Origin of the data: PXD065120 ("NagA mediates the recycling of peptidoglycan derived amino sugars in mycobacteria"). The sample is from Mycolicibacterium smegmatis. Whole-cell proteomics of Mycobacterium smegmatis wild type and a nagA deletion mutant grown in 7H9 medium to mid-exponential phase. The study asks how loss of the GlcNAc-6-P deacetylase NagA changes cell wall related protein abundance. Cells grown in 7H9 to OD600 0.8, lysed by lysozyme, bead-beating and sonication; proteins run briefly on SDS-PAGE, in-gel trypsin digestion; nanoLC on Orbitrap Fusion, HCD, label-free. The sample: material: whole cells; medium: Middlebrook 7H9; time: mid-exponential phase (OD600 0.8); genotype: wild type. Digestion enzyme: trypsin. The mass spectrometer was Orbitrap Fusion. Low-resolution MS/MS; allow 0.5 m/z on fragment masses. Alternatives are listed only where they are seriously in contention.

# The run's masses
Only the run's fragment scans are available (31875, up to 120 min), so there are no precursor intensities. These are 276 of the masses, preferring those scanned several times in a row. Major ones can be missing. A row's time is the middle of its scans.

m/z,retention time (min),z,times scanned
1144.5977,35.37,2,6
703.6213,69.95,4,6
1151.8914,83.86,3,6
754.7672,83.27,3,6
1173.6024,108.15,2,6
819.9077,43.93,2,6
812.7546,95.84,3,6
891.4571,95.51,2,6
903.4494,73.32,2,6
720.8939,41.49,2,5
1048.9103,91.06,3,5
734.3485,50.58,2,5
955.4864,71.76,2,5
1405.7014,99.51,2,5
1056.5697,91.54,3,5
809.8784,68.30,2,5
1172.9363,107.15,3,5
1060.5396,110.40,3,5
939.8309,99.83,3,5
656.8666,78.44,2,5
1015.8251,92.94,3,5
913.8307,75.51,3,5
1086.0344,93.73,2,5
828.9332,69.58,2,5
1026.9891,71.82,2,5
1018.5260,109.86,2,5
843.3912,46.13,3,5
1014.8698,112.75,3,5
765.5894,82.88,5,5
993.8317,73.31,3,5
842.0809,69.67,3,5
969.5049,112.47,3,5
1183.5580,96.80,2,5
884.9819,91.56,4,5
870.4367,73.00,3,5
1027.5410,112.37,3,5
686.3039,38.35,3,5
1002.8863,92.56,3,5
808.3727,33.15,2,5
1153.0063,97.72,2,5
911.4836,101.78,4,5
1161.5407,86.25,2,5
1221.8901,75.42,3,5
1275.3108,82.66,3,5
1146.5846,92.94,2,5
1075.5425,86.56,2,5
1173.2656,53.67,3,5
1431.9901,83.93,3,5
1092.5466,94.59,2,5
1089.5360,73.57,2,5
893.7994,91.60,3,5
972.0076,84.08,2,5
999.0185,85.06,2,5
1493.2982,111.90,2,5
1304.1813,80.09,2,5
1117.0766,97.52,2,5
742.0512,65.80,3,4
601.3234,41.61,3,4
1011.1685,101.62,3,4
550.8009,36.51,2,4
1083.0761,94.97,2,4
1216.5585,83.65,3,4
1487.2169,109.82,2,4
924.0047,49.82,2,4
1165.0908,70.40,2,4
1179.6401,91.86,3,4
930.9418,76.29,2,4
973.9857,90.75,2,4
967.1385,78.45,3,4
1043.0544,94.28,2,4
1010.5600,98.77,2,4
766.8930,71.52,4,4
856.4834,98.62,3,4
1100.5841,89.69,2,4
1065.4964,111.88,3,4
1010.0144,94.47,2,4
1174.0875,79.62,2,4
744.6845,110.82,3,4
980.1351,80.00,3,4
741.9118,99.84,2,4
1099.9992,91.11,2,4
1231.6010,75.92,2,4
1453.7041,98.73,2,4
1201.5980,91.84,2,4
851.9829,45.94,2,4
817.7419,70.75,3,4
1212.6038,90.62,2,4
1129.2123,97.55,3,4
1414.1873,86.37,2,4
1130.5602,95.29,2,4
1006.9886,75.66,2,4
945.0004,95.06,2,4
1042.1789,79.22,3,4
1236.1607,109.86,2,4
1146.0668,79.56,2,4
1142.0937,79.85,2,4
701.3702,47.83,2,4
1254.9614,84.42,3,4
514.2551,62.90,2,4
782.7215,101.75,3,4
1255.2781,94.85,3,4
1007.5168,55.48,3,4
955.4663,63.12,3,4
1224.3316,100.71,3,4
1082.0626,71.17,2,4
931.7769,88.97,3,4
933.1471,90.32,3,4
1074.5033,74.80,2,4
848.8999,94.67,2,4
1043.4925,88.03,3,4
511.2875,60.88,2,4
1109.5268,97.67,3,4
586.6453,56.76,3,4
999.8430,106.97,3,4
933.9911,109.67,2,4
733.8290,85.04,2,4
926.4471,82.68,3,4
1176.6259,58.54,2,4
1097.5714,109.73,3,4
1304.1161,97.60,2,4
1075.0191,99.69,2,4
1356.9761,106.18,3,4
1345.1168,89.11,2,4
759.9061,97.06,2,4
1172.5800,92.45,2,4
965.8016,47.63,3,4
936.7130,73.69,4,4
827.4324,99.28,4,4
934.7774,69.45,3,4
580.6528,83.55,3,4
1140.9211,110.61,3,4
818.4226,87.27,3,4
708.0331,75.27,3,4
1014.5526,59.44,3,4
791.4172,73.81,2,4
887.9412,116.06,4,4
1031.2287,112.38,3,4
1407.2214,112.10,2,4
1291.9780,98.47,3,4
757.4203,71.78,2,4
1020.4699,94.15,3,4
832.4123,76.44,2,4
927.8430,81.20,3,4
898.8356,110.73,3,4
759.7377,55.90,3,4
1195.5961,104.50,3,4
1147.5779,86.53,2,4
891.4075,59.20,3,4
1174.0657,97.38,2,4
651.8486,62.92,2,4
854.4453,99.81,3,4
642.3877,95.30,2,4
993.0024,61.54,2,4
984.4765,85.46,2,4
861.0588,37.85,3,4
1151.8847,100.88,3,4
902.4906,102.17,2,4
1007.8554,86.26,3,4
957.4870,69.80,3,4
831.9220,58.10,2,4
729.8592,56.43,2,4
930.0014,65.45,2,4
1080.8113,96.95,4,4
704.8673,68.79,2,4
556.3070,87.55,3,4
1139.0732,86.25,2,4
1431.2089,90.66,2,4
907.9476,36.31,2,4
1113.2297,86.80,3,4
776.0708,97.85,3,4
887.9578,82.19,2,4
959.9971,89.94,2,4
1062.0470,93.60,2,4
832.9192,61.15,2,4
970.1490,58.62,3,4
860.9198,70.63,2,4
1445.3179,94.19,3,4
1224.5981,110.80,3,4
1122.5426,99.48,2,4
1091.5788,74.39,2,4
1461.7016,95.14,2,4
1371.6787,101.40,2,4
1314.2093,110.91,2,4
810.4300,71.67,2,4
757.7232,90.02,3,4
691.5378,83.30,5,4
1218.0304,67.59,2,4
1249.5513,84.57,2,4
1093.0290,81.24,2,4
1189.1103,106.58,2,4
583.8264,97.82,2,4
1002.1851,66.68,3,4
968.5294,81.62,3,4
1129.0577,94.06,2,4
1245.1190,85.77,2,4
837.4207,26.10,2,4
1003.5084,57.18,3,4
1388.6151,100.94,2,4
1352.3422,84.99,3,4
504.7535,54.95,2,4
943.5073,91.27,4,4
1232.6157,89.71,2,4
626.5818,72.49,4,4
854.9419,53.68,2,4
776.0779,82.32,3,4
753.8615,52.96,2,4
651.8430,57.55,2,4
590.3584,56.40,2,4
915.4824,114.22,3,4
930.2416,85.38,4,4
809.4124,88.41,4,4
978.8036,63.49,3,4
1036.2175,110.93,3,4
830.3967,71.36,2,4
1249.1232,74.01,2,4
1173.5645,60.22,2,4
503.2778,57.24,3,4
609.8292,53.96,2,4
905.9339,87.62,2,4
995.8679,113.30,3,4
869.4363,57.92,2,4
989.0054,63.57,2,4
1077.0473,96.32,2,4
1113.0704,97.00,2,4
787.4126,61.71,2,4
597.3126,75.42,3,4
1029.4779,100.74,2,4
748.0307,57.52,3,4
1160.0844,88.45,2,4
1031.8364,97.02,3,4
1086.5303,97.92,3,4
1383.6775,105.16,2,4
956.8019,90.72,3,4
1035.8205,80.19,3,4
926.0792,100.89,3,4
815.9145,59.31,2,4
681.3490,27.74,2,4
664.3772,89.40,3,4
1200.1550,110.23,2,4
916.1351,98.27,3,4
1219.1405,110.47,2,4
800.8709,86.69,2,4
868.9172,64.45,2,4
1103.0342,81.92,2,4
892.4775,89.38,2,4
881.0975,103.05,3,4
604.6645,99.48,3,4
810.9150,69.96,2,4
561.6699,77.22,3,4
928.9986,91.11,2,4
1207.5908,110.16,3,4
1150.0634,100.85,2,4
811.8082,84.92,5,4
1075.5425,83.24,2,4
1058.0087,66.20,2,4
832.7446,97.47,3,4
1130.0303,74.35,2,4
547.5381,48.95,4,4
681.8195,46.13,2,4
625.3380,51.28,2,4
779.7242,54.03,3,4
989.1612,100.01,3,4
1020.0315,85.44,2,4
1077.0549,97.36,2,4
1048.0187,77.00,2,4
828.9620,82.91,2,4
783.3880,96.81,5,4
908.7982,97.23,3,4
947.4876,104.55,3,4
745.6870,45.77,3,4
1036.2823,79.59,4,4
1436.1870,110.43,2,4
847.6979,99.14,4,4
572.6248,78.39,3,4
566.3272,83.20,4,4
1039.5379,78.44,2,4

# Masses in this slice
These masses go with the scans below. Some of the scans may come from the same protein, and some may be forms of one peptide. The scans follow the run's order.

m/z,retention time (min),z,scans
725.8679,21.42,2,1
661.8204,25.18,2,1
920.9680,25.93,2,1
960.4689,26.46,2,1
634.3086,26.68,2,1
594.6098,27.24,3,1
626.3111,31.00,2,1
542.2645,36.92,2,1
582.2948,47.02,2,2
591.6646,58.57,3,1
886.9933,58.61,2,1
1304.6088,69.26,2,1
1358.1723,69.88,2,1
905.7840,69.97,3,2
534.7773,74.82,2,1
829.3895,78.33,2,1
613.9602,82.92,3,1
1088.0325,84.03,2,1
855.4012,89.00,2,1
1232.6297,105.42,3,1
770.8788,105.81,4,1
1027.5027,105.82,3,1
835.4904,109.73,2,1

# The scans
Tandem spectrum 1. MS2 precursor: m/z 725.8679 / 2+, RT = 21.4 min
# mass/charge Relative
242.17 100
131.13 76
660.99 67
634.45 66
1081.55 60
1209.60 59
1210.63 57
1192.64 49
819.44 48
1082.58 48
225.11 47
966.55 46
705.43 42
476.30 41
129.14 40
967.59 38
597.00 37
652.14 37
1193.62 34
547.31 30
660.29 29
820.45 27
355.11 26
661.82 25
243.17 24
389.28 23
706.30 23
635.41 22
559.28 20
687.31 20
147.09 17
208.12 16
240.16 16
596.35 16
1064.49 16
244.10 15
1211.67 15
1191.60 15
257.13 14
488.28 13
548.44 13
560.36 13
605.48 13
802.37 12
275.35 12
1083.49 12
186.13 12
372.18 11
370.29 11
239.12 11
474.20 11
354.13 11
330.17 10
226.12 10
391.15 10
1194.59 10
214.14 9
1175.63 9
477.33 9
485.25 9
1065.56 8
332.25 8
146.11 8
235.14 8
Leading candidate: IQQDFNASASGGKK (0.99)
Protein: Catalase-peroxidase 2 (katG2, A0QXX7)
Assignments: 129.14 y1-18 | 147.09 y1 | 214.14 a2 | 225.11 b2-17 | 242.17 b2 | 257.13 y2-18 | 275.35 y2 | 332.25 y3 | 370.29 b3 | 389.28 y4 | 476.30 y5 | 477.33 y5 M+1 | 485.25 b4 | 547.31 y6 | 548.44 y6 M+1 | 605.48 y12^2+ | 634.45 y7 | 635.41 y7 M+1 | 705.43 y8 | 706.30 y8 M+1 | 819.44 y9 | 820.45 y9 M+1 | 966.55 y10 | 1064.49 y11-17 | 1065.56 y11-17 M+1 | 1081.55 y11 | 1082.58 y11 M+1 | 1191.60 y12-18 | 1209.60 y12 | 1210.63 y12 M+1

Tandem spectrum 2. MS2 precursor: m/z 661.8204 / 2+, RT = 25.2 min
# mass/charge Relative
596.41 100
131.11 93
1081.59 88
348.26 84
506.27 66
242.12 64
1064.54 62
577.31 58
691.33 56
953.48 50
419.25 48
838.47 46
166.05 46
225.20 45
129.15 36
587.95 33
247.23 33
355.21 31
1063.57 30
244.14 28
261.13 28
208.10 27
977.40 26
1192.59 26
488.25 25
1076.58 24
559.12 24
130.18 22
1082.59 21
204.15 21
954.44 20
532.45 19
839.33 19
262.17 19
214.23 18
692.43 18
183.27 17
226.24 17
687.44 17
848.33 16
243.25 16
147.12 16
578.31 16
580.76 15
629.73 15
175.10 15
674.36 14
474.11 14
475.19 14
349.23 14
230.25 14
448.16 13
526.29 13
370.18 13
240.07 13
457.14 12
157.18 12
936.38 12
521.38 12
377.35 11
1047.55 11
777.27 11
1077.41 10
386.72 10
Compared with scan 1, the neutral mass is about 128.10 Da lighter. Shared peaks include that scan's b2, b3 and y1. Shifted by that mass: scan 1's y3 to 204.15 (y2 here), y4 to 261.13 (y3 here), y5 to 348.26 (y4 here), y6 to 419.25 (y5 here), y7 to 506.27 (y6 here).
Leading candidate: IQQDFNASASGGK (0.99)
Protein: Catalase-peroxidase 2 (katG2, A0QXX7)
Assignments: 129.15 y1-18 | 147.12 y1 | 204.15 y2 | 214.23 a2 | 225.20 b2-17 | 242.12 b2 | 244.14 y3-17 | 261.13 y3 | 348.26 y4 | 370.18 b3 | 419.25 y5 | 488.25 y6-18 | 506.27 y6 | 577.31 y7 | 578.31 y7 M+1 | 674.36 y8-17 | 691.33 y8 | 692.43 y8 M+1 | 838.47 y9 | 839.33 y9 M+1 | 936.38 y10-17 | 953.48 y10 | 954.44 y10 M+1 | 1081.59 y11 | 1082.59 y11 M+1 | 1192.59 y12-17

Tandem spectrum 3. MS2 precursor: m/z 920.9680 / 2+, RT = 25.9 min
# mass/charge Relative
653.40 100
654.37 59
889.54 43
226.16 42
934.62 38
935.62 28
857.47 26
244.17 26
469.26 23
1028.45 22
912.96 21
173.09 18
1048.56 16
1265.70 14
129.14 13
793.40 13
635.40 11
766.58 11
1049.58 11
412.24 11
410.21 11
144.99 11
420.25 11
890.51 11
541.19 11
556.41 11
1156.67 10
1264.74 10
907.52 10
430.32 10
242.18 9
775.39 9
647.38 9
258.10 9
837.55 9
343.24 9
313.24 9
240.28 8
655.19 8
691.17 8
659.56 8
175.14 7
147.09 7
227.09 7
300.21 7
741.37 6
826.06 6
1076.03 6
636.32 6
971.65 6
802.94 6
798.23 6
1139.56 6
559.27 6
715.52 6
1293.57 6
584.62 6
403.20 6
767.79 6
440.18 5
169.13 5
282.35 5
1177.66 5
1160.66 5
Leading candidate: TASTSESENPAIPSPKPK (0.99)
Protein: Catalase-peroxidase 2 (katG2, A0QXX7)
Assignments: 129.14 y1-18 | 144.99 a2 | 147.09 y1 | 173.09 b2 | 226.16 y2-18 | 242.18 b3-18 | 244.17 y2 | 343.24 b4-18 | 420.25 a5 | 430.32 b5-18 | 469.26 y4 | 556.41 y5 | 559.27 b6-18 | 635.40 y6-18 | 653.40 y6 | 741.37 y14^2+ | 766.58 y7 | 775.39 b8-18 | 793.40 b8 | 826.06 y16-18^2+ | 837.55 y8 | 934.62 y9 | 935.62 y9 M+1 | 1048.56 y10 | 1049.58 y10 M+1 | 1160.66 y11-17 | 1177.66 y11 | 1264.74 y12

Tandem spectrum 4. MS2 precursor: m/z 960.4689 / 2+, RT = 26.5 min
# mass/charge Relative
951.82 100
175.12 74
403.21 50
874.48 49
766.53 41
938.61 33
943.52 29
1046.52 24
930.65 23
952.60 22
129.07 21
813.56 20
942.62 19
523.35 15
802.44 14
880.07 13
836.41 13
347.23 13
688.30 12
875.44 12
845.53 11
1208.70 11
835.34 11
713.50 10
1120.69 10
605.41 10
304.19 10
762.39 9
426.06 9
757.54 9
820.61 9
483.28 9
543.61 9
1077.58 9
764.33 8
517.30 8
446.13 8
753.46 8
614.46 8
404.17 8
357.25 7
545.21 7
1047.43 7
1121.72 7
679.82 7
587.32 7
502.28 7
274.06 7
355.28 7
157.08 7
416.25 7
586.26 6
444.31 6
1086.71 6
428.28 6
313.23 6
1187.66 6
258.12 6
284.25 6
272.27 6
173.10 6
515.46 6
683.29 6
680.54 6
Leading candidate: TASEGVKEEDIRSDVER (0.99)
Protein: Ribonuclease E (rne, A0R152)
Assignments: 157.08 y1-18 | 173.10 b2 | 175.12 y1 | 304.19 y2 | 403.21 y3 | 404.17 y3 M+1 | 428.28 b5-18 | 446.13 b5 | 517.30 a6 | 545.21 b6 | 587.32 y5-18 | 605.41 y5 | 688.30 y11^2+ | 757.54 y13-18^2+ | 766.53 y13^2+ | 802.44 b8 | 874.48 y7 | 875.44 y7 M+1 | 951.82 p-18^2+ | 1046.52 b10 | 1047.43 b10 M+1

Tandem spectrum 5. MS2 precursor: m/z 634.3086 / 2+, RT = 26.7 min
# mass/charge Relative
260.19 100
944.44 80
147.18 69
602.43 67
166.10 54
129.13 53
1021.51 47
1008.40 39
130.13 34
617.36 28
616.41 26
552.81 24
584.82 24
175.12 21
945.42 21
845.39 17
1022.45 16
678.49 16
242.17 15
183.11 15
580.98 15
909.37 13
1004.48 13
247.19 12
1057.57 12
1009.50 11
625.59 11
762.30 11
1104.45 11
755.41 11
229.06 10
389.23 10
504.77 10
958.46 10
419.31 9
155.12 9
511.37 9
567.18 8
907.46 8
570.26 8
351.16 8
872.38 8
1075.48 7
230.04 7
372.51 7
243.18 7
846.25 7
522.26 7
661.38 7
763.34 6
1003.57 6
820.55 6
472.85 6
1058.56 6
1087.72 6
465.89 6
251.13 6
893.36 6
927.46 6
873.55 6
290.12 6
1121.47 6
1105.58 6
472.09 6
Leading candidate: VM(ox)NNDRFDLK (0.99)
Protein: Catalase-peroxidase 2 (katG2, A0QXX7)
Assignments: 129.13 y1-18 | 147.18 y1 | 229.06 b2-18 | 242.17 y2-18 | 247.19 b2 | 260.19 y2 | 504.77 b8^2+ | 511.37 y8^2+ | 522.26 y4 | 584.82 y9^2+ | 625.59 p-18^2+ | 661.38 y5-17 | 678.49 y5 | 893.36 b7 | 907.46 y7 | 1003.57 y8-18 | 1004.48 y8-17 | 1008.40 b8 | 1009.50 b8 M+1 | 1021.51 y8 | 1022.45 y8 M+1 | 1104.45 b9-17 | 1105.58 b9-17 M+1 | 1121.47 b9

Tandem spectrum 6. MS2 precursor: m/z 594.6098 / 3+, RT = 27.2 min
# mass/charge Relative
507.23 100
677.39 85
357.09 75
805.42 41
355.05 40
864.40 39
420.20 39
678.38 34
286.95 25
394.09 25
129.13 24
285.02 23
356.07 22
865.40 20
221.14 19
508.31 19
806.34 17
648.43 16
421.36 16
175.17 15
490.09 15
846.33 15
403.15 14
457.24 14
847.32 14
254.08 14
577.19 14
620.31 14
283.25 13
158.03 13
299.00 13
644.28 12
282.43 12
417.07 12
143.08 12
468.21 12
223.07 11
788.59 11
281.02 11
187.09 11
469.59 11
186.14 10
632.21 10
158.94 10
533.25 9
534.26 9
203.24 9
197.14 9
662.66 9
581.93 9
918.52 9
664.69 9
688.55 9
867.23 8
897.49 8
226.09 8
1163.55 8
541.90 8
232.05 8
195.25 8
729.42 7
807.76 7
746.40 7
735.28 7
Leading candidate: SDKSDDSEIQGISGSTR (0.99)
Protein: Ribonuclease E (rne, A0R152)
Assignments: 175.17 y1 | 203.24 b2 | 403.15 y8^2+ or y4-17 | 420.20 y4 | 507.23 y5 | 508.31 y5 M+1 | 533.25 b5 | 581.93 b11^2+ | 620.31 y6 or a6 | 677.39 y7 | 678.38 y7 M+1 | 735.28 b7 | 805.42 y8 | 806.34 y8 M+1 | 846.33 b8-18 | 864.40 b8 | 865.40 b8 M+1 | 918.52 y9

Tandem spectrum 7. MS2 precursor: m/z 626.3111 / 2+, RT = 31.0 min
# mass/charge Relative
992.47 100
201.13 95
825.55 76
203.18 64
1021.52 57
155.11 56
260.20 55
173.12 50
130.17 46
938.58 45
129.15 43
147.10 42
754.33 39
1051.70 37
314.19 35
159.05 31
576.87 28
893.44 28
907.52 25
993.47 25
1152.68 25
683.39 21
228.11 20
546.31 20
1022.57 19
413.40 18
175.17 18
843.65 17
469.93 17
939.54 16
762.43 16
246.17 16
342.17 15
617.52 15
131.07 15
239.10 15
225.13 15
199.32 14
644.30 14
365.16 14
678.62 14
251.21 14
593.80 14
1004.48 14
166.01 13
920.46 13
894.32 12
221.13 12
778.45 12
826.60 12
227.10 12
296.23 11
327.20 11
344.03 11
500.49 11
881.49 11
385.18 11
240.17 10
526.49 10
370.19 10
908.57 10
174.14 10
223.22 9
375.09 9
Relative to scan 5, this peptide measures about 15.99 Da lighter. The peaks in common include scan 5's y1, y2, y7 and y8. Moved by the same mass, divided by the ion's charge: that scan's b8 to 992.47, y9^2+ to 576.87.
Leading candidate: VMNNDRFDLK (0.99)
Protein: Catalase-peroxidase 2 (katG2, A0QXX7)
Assignments: 129.15 y1-18 | 147.10 y1 | 203.18 a2 | 260.20 y2 | 327.20 b3-18 | 576.87 y9^2+ | 617.52 p-18^2+ | 907.52 y7 | 908.57 y7 M+1 | 992.47 b8 | 993.47 b8 M+1 | 1004.48 y8-17 | 1021.52 y8 | 1022.57 y8 M+1 | 1152.68 y9

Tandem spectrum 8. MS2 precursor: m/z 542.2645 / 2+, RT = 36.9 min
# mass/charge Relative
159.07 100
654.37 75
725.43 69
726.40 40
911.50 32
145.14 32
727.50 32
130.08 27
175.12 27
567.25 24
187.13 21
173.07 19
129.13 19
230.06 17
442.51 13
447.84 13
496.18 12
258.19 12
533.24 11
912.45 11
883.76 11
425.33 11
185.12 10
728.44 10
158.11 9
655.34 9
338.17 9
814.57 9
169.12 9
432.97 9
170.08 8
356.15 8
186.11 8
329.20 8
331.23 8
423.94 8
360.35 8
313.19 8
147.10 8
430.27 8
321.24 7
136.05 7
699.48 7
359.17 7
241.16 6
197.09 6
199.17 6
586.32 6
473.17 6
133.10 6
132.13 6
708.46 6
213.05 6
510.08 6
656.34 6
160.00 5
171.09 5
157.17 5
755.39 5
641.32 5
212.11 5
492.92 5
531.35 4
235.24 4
Leading candidate: TAWASAASYR (0.99)
Protein: Catalase-peroxidase 2 (katG2, A0QXX7)
Assignments: 136.05 imm. Y | 145.14 a2 | 157.17 y1-18 | 158.11 y1-17 | 159.07 imm. W | 173.07 b2 | 175.12 y1 | 321.24 y2-17 | 331.23 a3 | 338.17 y2 | 359.17 b3 | 425.33 y3 | 430.27 b4 | 496.18 y4 | 533.24 p-18^2+ | 567.25 y5 | 641.32 b7-18 | 654.37 y6 | 655.34 y6 M+1 | 725.43 y7 | 726.40 y7 M+1 | 911.50 y8 | 912.45 y8 M+1

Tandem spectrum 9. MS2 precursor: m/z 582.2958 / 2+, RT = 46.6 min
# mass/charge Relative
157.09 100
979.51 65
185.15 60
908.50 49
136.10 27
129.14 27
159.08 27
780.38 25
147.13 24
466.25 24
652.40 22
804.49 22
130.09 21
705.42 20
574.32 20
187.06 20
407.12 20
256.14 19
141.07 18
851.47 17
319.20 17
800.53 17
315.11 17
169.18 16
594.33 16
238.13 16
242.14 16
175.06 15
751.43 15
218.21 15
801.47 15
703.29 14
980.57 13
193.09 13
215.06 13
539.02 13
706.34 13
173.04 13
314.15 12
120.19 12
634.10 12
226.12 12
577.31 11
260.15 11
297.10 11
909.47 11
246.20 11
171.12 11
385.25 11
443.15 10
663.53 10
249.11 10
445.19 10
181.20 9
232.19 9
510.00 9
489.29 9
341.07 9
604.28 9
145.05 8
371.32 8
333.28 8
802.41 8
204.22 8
Leading candidate: SPAGAWQFTAK (0.99)
Protein: Catalase-peroxidase 2 (katG2, A0QXX7)
Assignments: 120.19 imm. F | 129.14 y1-18 | 147.13 y1 | 157.09 a2 | 159.08 imm. W | 185.15 b2 | 218.21 y2 | 238.13 b3-18 | 256.14 b3 | 319.20 y3 | 466.25 y4 | 539.02 y10^2+ | 577.31 y5-17 | 594.33 y5 | 780.38 y6 | 851.47 y7 | 908.50 y8 | 909.47 y8 M+1 | 979.51 y9 | 980.57 y9 M+1

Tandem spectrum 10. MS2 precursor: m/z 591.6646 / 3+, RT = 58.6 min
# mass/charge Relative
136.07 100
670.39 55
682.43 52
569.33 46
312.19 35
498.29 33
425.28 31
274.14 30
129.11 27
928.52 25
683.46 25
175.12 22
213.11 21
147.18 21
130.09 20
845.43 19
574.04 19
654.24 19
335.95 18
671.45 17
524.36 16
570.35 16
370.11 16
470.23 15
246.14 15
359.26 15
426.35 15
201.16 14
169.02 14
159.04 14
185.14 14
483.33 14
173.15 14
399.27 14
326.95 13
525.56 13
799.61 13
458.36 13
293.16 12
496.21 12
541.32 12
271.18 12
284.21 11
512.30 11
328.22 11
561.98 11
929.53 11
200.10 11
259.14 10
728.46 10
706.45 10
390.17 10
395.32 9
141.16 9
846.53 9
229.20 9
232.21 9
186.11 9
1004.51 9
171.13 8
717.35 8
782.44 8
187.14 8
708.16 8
Leading candidate: KAGAAVALYEEPDVLVK (0.99)
Protein: Ribonuclease E (rne, A0R152)
Assignments: 129.11 y1-18 or b3^2+ | 136.07 imm. Y | 147.18 y1 | 200.10 b2 | 229.20 a3 | 246.14 y2 | 328.22 b4 | 335.95 y6^2+ | 359.26 y3 | 399.27 b5 | 458.36 y4 | 498.29 b6 | 541.32 a7 | 569.33 b7 | 570.35 b7 M+1 | 670.39 y6 | 671.45 y6 M+1 | 682.43 b8 | 683.46 b8 M+1 | 708.16 b14^2+ | 782.44 y7-17 | 845.43 b9 | 846.53 b9 M+1 | 928.52 y8 | 929.53 y8 M+1

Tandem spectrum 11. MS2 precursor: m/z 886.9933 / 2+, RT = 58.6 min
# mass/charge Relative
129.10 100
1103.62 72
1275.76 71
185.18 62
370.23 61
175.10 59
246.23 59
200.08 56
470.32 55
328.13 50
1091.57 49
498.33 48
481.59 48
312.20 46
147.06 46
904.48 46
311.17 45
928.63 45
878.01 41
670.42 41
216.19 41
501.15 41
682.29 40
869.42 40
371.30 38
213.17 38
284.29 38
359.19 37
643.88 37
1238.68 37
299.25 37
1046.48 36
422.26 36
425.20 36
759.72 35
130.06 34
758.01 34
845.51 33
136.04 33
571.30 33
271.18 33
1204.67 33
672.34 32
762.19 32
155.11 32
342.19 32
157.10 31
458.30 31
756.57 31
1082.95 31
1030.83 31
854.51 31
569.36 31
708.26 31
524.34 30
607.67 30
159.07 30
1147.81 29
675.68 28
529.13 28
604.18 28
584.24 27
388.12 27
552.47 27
Same neutral mass as scan 10, in a different charge state and at about the same time. Shared peaks include that scan's b8, b9, y1, y2, y3, y4, y6 and y8.
Leading candidate: KAGAAVALYEEPDVLVK (0.99)
Protein: Ribonuclease E (rne, A0R152)
Assignments: 129.10 y1-18 | 136.04 imm. Y | 147.06 y1 | 200.08 b2 | 246.23 y2 | 311.17 b4-17 | 328.13 b4 | 359.19 y3 | 458.30 y4 | 498.33 b6 | 552.47 b7-17 or b11^2+ | 569.36 b7 | 670.42 y6 | 682.29 b8 | 845.51 b9 | 878.01 p-18^2+ | 928.63 y8 | 1091.57 y9 | 1103.62 b11 | 1204.67 y10 | 1275.76 y11

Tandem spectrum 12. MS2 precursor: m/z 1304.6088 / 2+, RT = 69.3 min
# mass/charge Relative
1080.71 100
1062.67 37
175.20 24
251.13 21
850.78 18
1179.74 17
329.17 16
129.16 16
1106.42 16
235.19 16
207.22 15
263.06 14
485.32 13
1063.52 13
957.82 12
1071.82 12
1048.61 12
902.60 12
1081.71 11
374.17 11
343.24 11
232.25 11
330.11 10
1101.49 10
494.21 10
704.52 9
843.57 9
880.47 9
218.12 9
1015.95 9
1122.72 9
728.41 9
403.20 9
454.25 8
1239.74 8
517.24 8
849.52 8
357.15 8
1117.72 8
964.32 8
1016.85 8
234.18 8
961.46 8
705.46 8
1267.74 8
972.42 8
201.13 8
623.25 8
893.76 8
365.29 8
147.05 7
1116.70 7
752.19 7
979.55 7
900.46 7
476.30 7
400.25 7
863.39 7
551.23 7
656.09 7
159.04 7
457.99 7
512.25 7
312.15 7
Leading candidate: LHPHPPQGNPLGEDFDYAEEFAK (0.90)
Protein: Catalase-peroxidase 2 (katG2, A0QXX7)
Assignments: 129.16 y1-18 | 147.05 y1 | 201.13 y2-17 | 218.12 y2 | 251.13 b2 | 365.29 y3 | 476.30 y4-18 | 485.32 b4 | 494.21 y4 | 623.25 y5 | 961.46 b9-17 | 972.42 y8 | 1062.67 y19^2+ | 1101.49 y9-18 | 1179.74 y21^2+

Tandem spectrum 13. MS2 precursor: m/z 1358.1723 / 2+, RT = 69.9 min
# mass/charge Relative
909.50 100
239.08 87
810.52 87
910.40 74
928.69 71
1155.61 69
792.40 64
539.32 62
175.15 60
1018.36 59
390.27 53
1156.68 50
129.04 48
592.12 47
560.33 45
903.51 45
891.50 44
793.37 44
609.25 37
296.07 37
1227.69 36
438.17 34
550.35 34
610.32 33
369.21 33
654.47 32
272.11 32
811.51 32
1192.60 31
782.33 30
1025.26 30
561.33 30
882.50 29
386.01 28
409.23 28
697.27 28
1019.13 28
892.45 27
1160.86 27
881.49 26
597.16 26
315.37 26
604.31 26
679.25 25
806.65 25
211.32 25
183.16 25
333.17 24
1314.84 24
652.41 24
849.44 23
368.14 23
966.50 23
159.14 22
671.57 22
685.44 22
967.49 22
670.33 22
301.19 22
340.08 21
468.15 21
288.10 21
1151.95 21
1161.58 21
Leading candidate: THGAGDASLVGPEPEAAPIEQQGLGWK (0.99)
Protein: Catalase-peroxidase 2 (katG2, A0QXX7)
Assignments: 159.14 imm. W | 239.08 b2 | 296.07 b3 | 333.17 y2 | 390.27 y3 | 539.32 b6 | 560.33 y5 | 670.33 y6-18 | 679.25 b8-18 | 697.27 b8 | 792.40 b9-18 | 810.52 b9 | 811.51 b9 M+1 | 881.49 a10 | 891.50 b10-18 | 892.45 b10-18 M+1 | 909.50 b10 | 910.40 b10 M+1 | 966.50 b11 | 1155.61 y10 | 1156.68 y10 M+1 | 1192.60 b13

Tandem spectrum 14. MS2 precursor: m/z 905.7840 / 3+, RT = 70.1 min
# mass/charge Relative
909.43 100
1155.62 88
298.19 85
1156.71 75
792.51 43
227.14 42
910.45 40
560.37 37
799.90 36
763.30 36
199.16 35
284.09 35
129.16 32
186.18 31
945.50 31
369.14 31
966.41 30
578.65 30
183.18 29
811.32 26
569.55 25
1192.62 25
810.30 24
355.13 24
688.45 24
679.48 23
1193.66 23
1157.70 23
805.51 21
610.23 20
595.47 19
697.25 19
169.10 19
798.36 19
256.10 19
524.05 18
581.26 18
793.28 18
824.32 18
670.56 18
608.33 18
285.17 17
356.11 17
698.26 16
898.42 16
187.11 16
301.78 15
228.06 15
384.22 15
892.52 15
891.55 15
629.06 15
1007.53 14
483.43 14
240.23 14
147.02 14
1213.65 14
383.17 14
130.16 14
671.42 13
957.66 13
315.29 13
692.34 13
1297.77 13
The same neutral mass as scan 13, in a different charge state and at about the same time. Recurring here: that scan's b8, b9, b10, b11, y5 and y10.
Leading candidate: THGAGDASLVGPEPEAAPIEQQGLGWK (0.90)
Protein: Catalase-peroxidase 2 (katG2, A0QXX7)
Assignments: 129.16 y1-18 | 147.02 y1 | 315.29 y2-18 | 560.37 y5 | 610.23 b7 | 688.45 y6 | 697.25 b8 | 798.36 y7-18 | 810.30 b9 | 909.43 b10 | 910.45 b10 M+1 | 945.50 y8 | 966.41 b11 | 1155.62 y10 | 1156.71 y10 M+1 | 1297.77 y12

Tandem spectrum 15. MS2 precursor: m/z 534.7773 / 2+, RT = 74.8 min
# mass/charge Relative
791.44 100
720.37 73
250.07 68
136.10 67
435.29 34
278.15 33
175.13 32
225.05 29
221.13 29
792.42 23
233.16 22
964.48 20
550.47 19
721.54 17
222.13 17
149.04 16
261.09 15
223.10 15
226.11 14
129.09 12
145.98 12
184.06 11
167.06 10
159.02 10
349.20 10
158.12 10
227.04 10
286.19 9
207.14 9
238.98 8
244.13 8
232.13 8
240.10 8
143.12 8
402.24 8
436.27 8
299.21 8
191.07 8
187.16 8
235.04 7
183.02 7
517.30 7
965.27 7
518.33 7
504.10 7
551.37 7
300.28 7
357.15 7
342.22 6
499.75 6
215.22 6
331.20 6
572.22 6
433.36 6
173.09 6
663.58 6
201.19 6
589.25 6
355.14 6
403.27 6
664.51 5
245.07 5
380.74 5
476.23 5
Leading candidate: NYAGLDFLR (0.99)
Protein: Sugar kinase (MSMEI_1324, I7FY03)
Assignments: 136.10 imm. Y | 158.12 y1-17 | 175.13 y1 | 250.07 a2 | 261.09 b2-17 | 278.15 b2 | 331.20 b3-18 | 349.20 b3 | 435.29 y3 | 436.27 y3 M+1 | 720.37 y6 | 721.54 y6 M+1 | 791.44 y7 | 792.42 y7 M+1

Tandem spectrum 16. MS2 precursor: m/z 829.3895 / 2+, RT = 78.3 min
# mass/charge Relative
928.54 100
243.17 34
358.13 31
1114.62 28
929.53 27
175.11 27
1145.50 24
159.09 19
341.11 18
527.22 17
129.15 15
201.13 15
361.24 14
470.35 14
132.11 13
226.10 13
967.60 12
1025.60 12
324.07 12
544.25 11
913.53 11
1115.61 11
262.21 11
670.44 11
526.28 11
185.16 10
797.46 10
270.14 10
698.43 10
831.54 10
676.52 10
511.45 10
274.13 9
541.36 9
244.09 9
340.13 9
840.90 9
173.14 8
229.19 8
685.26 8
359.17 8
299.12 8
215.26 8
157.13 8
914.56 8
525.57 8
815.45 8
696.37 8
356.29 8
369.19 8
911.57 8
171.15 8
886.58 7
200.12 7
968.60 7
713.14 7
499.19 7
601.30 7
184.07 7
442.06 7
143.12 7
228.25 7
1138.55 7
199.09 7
Leading candidate: NQDWWPNQIDVSR (0.99)
Protein: Catalase-peroxidase 2 (katG2, A0QXX7)
Assignments: 157.13 y1-18 | 159.09 imm. W | 175.11 y1 | 215.26 a2 | 226.10 b2-17 | 243.17 b2 | 262.21 y2 | 340.13 b3-18 | 341.11 b3-17 | 358.13 b3 | 359.17 b3 M+1 | 361.24 y3 | 526.28 b4-18 | 527.22 b4-17 | 544.25 b4 | 831.54 y7 | 911.57 y8-17 | 928.54 y8 | 929.53 y8 M+1 | 1114.62 y9 | 1115.61 y9 M+1

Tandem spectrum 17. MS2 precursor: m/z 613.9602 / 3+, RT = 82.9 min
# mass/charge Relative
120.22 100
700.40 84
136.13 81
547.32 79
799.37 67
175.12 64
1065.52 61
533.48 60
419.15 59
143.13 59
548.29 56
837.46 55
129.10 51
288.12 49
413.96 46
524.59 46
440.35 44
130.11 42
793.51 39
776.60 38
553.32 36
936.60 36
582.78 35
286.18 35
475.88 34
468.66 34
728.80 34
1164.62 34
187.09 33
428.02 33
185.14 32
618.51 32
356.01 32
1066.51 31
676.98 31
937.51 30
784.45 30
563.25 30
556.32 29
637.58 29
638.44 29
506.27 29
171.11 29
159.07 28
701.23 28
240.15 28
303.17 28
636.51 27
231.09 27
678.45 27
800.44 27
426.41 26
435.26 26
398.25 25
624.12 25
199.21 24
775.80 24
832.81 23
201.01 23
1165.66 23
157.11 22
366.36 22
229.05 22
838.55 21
Leading candidate: AAFGDDVVEHYLNYAR (0.90)
Protein: Gamma-glutamylisopropylamide synthetase (MSMEG_2595, A0QVJ4)
Assignments: 120.22 imm. F | 136.13 imm. Y | 143.13 b2 | 157.11 y1-18 | 175.12 y1 | 229.05 y2-17 | 356.01 y8^3+ | 506.27 y4-17 | 533.48 y8^2+ | 582.78 y9^2+ | 636.51 y5 | 775.80 y13^2+ | 799.37 y6 | 800.44 y6 M+1 | 936.60 y7 | 1065.52 y8 | 1066.51 y8 M+1 | 1164.62 y9 | 1165.66 y9 M+1

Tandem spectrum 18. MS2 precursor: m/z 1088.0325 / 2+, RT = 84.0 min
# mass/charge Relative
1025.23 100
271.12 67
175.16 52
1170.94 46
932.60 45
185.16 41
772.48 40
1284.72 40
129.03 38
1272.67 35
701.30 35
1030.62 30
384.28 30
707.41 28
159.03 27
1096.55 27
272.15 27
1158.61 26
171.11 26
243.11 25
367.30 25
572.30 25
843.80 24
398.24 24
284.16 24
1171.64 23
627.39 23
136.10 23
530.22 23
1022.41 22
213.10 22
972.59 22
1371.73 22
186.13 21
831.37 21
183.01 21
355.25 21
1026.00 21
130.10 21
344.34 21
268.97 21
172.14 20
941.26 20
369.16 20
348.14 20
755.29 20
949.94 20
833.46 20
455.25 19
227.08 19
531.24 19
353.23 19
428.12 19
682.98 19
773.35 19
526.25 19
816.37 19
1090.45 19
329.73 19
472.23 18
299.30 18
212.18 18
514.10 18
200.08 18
Leading candidate: NGVLYAGEVNWEAAGLGGQNR (0.99)
Protein: Ribonuclease E (rne, A0R152)
Assignments: 136.10 imm. Y | 159.03 imm. W | 172.14 b2 | 175.16 y1 | 243.11 a3 | 271.12 b3 | 367.30 b4-17 | 384.28 b4 | 530.22 b5-17 | 627.39 y6-17 | 701.30 y7 | 772.48 y8 | 773.35 y8 M+1 | 972.59 y10 | 1158.61 y11 | 1272.67 y12 | 1371.73 y13

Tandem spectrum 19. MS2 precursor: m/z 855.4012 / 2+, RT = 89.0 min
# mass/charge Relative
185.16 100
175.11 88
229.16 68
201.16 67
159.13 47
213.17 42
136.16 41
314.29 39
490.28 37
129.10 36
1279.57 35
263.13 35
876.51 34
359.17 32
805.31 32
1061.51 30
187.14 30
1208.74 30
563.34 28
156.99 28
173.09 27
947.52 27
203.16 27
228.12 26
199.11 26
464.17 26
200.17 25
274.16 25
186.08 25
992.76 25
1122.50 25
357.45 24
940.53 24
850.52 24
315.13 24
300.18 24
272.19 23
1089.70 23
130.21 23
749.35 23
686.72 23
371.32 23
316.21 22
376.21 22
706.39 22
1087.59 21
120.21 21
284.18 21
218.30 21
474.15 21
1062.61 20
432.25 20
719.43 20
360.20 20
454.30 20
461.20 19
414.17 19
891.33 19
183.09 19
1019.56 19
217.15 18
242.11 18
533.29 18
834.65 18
Leading candidate: VEMAAFNAAVTDWER (0.99)
Protein: Gamma-glutamylisopropylamide synthetase (MSMEG_2595, A0QVJ4)
Assignments: 120.21 imm. F | 159.13 imm. W | 175.11 y1 | 201.16 a2 | 229.16 b2 | 360.20 b3 | 490.28 y3 | 706.39 y5 | 805.31 y6 | 876.51 y7 | 947.52 y8 | 1061.51 y9 | 1062.61 y9 M+1 | 1087.59 b11-18 | 1208.74 y10 | 1279.57 y11

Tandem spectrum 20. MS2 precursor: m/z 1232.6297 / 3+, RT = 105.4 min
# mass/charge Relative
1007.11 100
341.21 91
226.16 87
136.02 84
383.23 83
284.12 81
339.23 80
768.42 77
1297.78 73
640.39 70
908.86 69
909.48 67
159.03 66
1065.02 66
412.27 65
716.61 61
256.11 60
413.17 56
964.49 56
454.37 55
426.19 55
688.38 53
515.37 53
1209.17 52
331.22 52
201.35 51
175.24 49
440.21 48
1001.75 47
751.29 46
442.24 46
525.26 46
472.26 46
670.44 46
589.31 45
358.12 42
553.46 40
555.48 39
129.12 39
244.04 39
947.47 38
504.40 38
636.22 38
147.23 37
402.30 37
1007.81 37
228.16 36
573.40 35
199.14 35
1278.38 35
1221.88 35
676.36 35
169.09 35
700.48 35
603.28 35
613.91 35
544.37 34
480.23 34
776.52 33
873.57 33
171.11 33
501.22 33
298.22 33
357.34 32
Leading candidate: YLGPWVAEPQLWQDPVPAVDHPLVDDQDIAALK (0.90)
Protein: Catalase-peroxidase 2 (katG2, A0QXX7)
Assignments: 136.02 imm. Y | 147.23 y1 | 159.03 imm. W | 331.22 y3 | 402.30 y4 | 515.37 y5 | 873.57 y8 | 909.48 y17^2+ | 1007.11 y19^2+ | 1065.02 y20^2+ or b19-18^2+ | 1221.88 y22^2+ | 1278.38 y23^2+ | 1297.78 y12

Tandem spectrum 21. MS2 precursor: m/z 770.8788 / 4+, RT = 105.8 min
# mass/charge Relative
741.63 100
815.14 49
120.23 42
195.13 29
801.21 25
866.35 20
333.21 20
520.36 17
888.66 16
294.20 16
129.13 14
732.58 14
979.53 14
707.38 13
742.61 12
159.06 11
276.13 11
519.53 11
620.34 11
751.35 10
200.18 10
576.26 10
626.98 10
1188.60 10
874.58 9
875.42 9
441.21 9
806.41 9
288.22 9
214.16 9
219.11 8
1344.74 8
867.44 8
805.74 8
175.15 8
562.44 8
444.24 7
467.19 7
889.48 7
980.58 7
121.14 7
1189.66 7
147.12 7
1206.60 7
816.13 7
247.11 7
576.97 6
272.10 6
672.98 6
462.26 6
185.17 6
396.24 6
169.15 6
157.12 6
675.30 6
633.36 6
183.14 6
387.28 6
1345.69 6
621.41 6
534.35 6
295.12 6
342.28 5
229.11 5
Leading candidate: HGVFTDRPGALTNDFFVNLLDMGTEWK (0.99)
Protein: Catalase-peroxidase 2 (katG2, A0QXX7)
Assignments: 120.23 imm. F | 129.13 y1-18 | 147.12 y1 | 159.06 imm. W | 195.13 b2 | 276.13 b3-18 | 294.20 b3 | 333.21 y2 | 441.21 b4 | 444.24 y3-18 | 462.26 y3 | 576.26 b11^2+ | 620.34 y5 | 621.41 y5 M+1 | 626.98 b12^2+ | 732.58 b14-18^2+ | 741.63 b14^2+ | 751.35 y6 | 815.14 b15^2+ | 866.35 y7 | 867.44 y7 M+1 | 888.66 b16^2+ | 979.53 y8 | 980.58 y8 M+1 | 1188.60 y10-18 | 1206.60 y10

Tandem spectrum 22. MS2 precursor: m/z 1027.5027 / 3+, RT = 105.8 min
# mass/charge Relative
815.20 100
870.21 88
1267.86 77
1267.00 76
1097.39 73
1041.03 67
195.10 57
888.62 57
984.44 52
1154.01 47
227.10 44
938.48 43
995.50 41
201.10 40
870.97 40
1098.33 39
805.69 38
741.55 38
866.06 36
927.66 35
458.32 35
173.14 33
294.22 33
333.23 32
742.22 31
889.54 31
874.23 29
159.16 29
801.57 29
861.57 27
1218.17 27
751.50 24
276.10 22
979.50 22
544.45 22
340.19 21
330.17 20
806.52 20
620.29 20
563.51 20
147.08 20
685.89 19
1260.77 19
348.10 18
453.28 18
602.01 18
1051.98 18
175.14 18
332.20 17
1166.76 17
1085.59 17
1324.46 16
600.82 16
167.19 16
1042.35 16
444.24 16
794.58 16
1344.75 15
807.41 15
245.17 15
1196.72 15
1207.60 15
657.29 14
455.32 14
The same neutral mass as scan 21, at another charge and at about the same time. Recurring here: that scan's b14^2+, b15^2+, b16^2+, y1, y2, y5, y6 and y8.
Leading candidate: HGVFTDRPGALTNDFFVNLLDMGTEWK (0.99)
Protein: Catalase-peroxidase 2 (katG2, A0QXX7)
Assignments: 147.08 y1 | 159.16 imm. W | 167.19 a2 or y2^2+ | 195.10 b2 | 276.10 b3-18 | 294.22 b3 | 333.23 y2 | 444.24 y3-18 | 563.51 y4 | 620.29 y5 | 657.29 b6 | 741.55 b14^2+ | 751.50 y6 | 815.20 b15^2+ | 888.62 b16^2+ | 979.50 y8 | 1051.98 b19^2+

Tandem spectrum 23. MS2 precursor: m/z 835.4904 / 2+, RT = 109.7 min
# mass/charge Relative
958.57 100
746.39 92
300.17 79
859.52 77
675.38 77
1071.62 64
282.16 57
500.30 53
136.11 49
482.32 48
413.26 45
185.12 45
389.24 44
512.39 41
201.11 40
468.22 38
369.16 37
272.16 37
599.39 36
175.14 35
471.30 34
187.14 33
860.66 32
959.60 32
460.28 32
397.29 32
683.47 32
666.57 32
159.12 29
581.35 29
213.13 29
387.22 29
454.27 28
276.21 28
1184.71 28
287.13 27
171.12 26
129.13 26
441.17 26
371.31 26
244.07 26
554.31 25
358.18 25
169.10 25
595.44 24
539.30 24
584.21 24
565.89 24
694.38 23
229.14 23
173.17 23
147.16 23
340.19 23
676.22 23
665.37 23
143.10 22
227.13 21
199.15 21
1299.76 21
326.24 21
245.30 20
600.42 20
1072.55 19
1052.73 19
Leading candidate: VSLADLIVLAGSAAIEK (0.99)
Protein: Catalase-peroxidase 2 (katG2, A0QXX7)
Assignments: 129.13 y1-18 | 147.16 y1 | 159.12 a2 | 169.10 b2-18 | 187.14 b2 | 272.16 a3 | 276.21 y2 | 282.16 b3-18 | 300.17 b3 | 371.31 b4 | 389.24 y3 | 460.28 y4 | 468.22 b5-18 | 581.35 b6-18 | 599.39 b6 | 675.38 y7 | 676.22 y7 M+1 | 694.38 b7-18 | 746.39 y8 | 859.52 y9 | 860.66 y9 M+1 | 958.57 y10 | 959.60 y10 M+1 | 1052.73 b11 | 1071.62 y11 | 1072.55 y11 M+1 | 1184.71 y12 | 1299.76 y13

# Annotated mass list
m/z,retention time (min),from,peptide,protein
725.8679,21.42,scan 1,IQQDFNASASGGKK,katG2
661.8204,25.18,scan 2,IQQDFNASASGGK,katG2
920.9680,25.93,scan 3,TASTSESENPAIPSPKPK,katG2
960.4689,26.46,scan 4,TASEGVKEEDIRSDVER,rne
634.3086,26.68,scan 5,VM(ox)NNDRFDLK,katG2
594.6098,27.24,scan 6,SDKSDDSEIQGISGSTR,rne
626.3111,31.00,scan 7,VMNNDRFDLK,katG2
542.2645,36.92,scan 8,TAWASAASYR,katG2
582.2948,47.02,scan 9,SPAGAWQFTAK,katG2
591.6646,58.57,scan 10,KAGAAVALYEEPDVLVK,rne
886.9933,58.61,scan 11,KAGAAVALYEEPDVLVK,rne
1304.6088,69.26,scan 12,LHPHPPQGNPLGEDFDYAEEFAK,katG2
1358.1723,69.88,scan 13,THGAGDASLVGPEPEAAPIEQQGLGWK,katG2
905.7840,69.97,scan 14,THGAGDASLVGPEPEAAPIEQQGLGWK,katG2
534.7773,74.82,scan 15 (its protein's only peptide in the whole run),NYAGLDFLR,Sugar kinase (I7FY03) (rests on one peptide)
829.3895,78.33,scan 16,NQDWWPNQIDVSR,katG2
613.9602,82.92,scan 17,AAFGDDVVEHYLNYAR,Gamma-glutamylisopropylamide synthetase (A0QVJ4)
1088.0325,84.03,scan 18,NGVLYAGEVNWEAAGLGGQNR,rne
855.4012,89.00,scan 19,VEMAAFNAAVTDWER,Gamma-glutamylisopropylamide synthetase (A0QVJ4)
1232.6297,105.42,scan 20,YLGPWVAEPQLWQDPVPAVDHPLVDDQDIAALK,katG2
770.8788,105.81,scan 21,HGVFTDRPGALTNDFFVNLLDMGTEWK,katG2
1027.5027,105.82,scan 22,HGVFTDRPGALTNDFFVNLLDMGTEWK,katG2
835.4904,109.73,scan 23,VSLADLIVLAGSAAIEK,katG2

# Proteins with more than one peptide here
- Scans 1, 2, 3, 5, 7, 8, 9, 12, 13, 14, 16, 20, 21, 22 and 23: 12 peptides of Catalase-peroxidase 2 (katG2, A0QXX7). These scans cover residues 17-34, 41-76, 284-310, 355-365, 435-467, 483-492, 531-561, 650-676 and 739-748 of its 748 residues.
- Scans 4, 6, 10, 11 and 18: 4 peptides of Ribonuclease E (rne, A0R152). These scans cover residues 330-346, 453-473, 553-569 and 588-604 of its 1037 residues.
- Scans 17 and 19: 2 peptides of Gamma-glutamylisopropylamide synthetase (MSMEG_2595, A0QVJ4). These scans cover residues 420-450 of its 457 residues.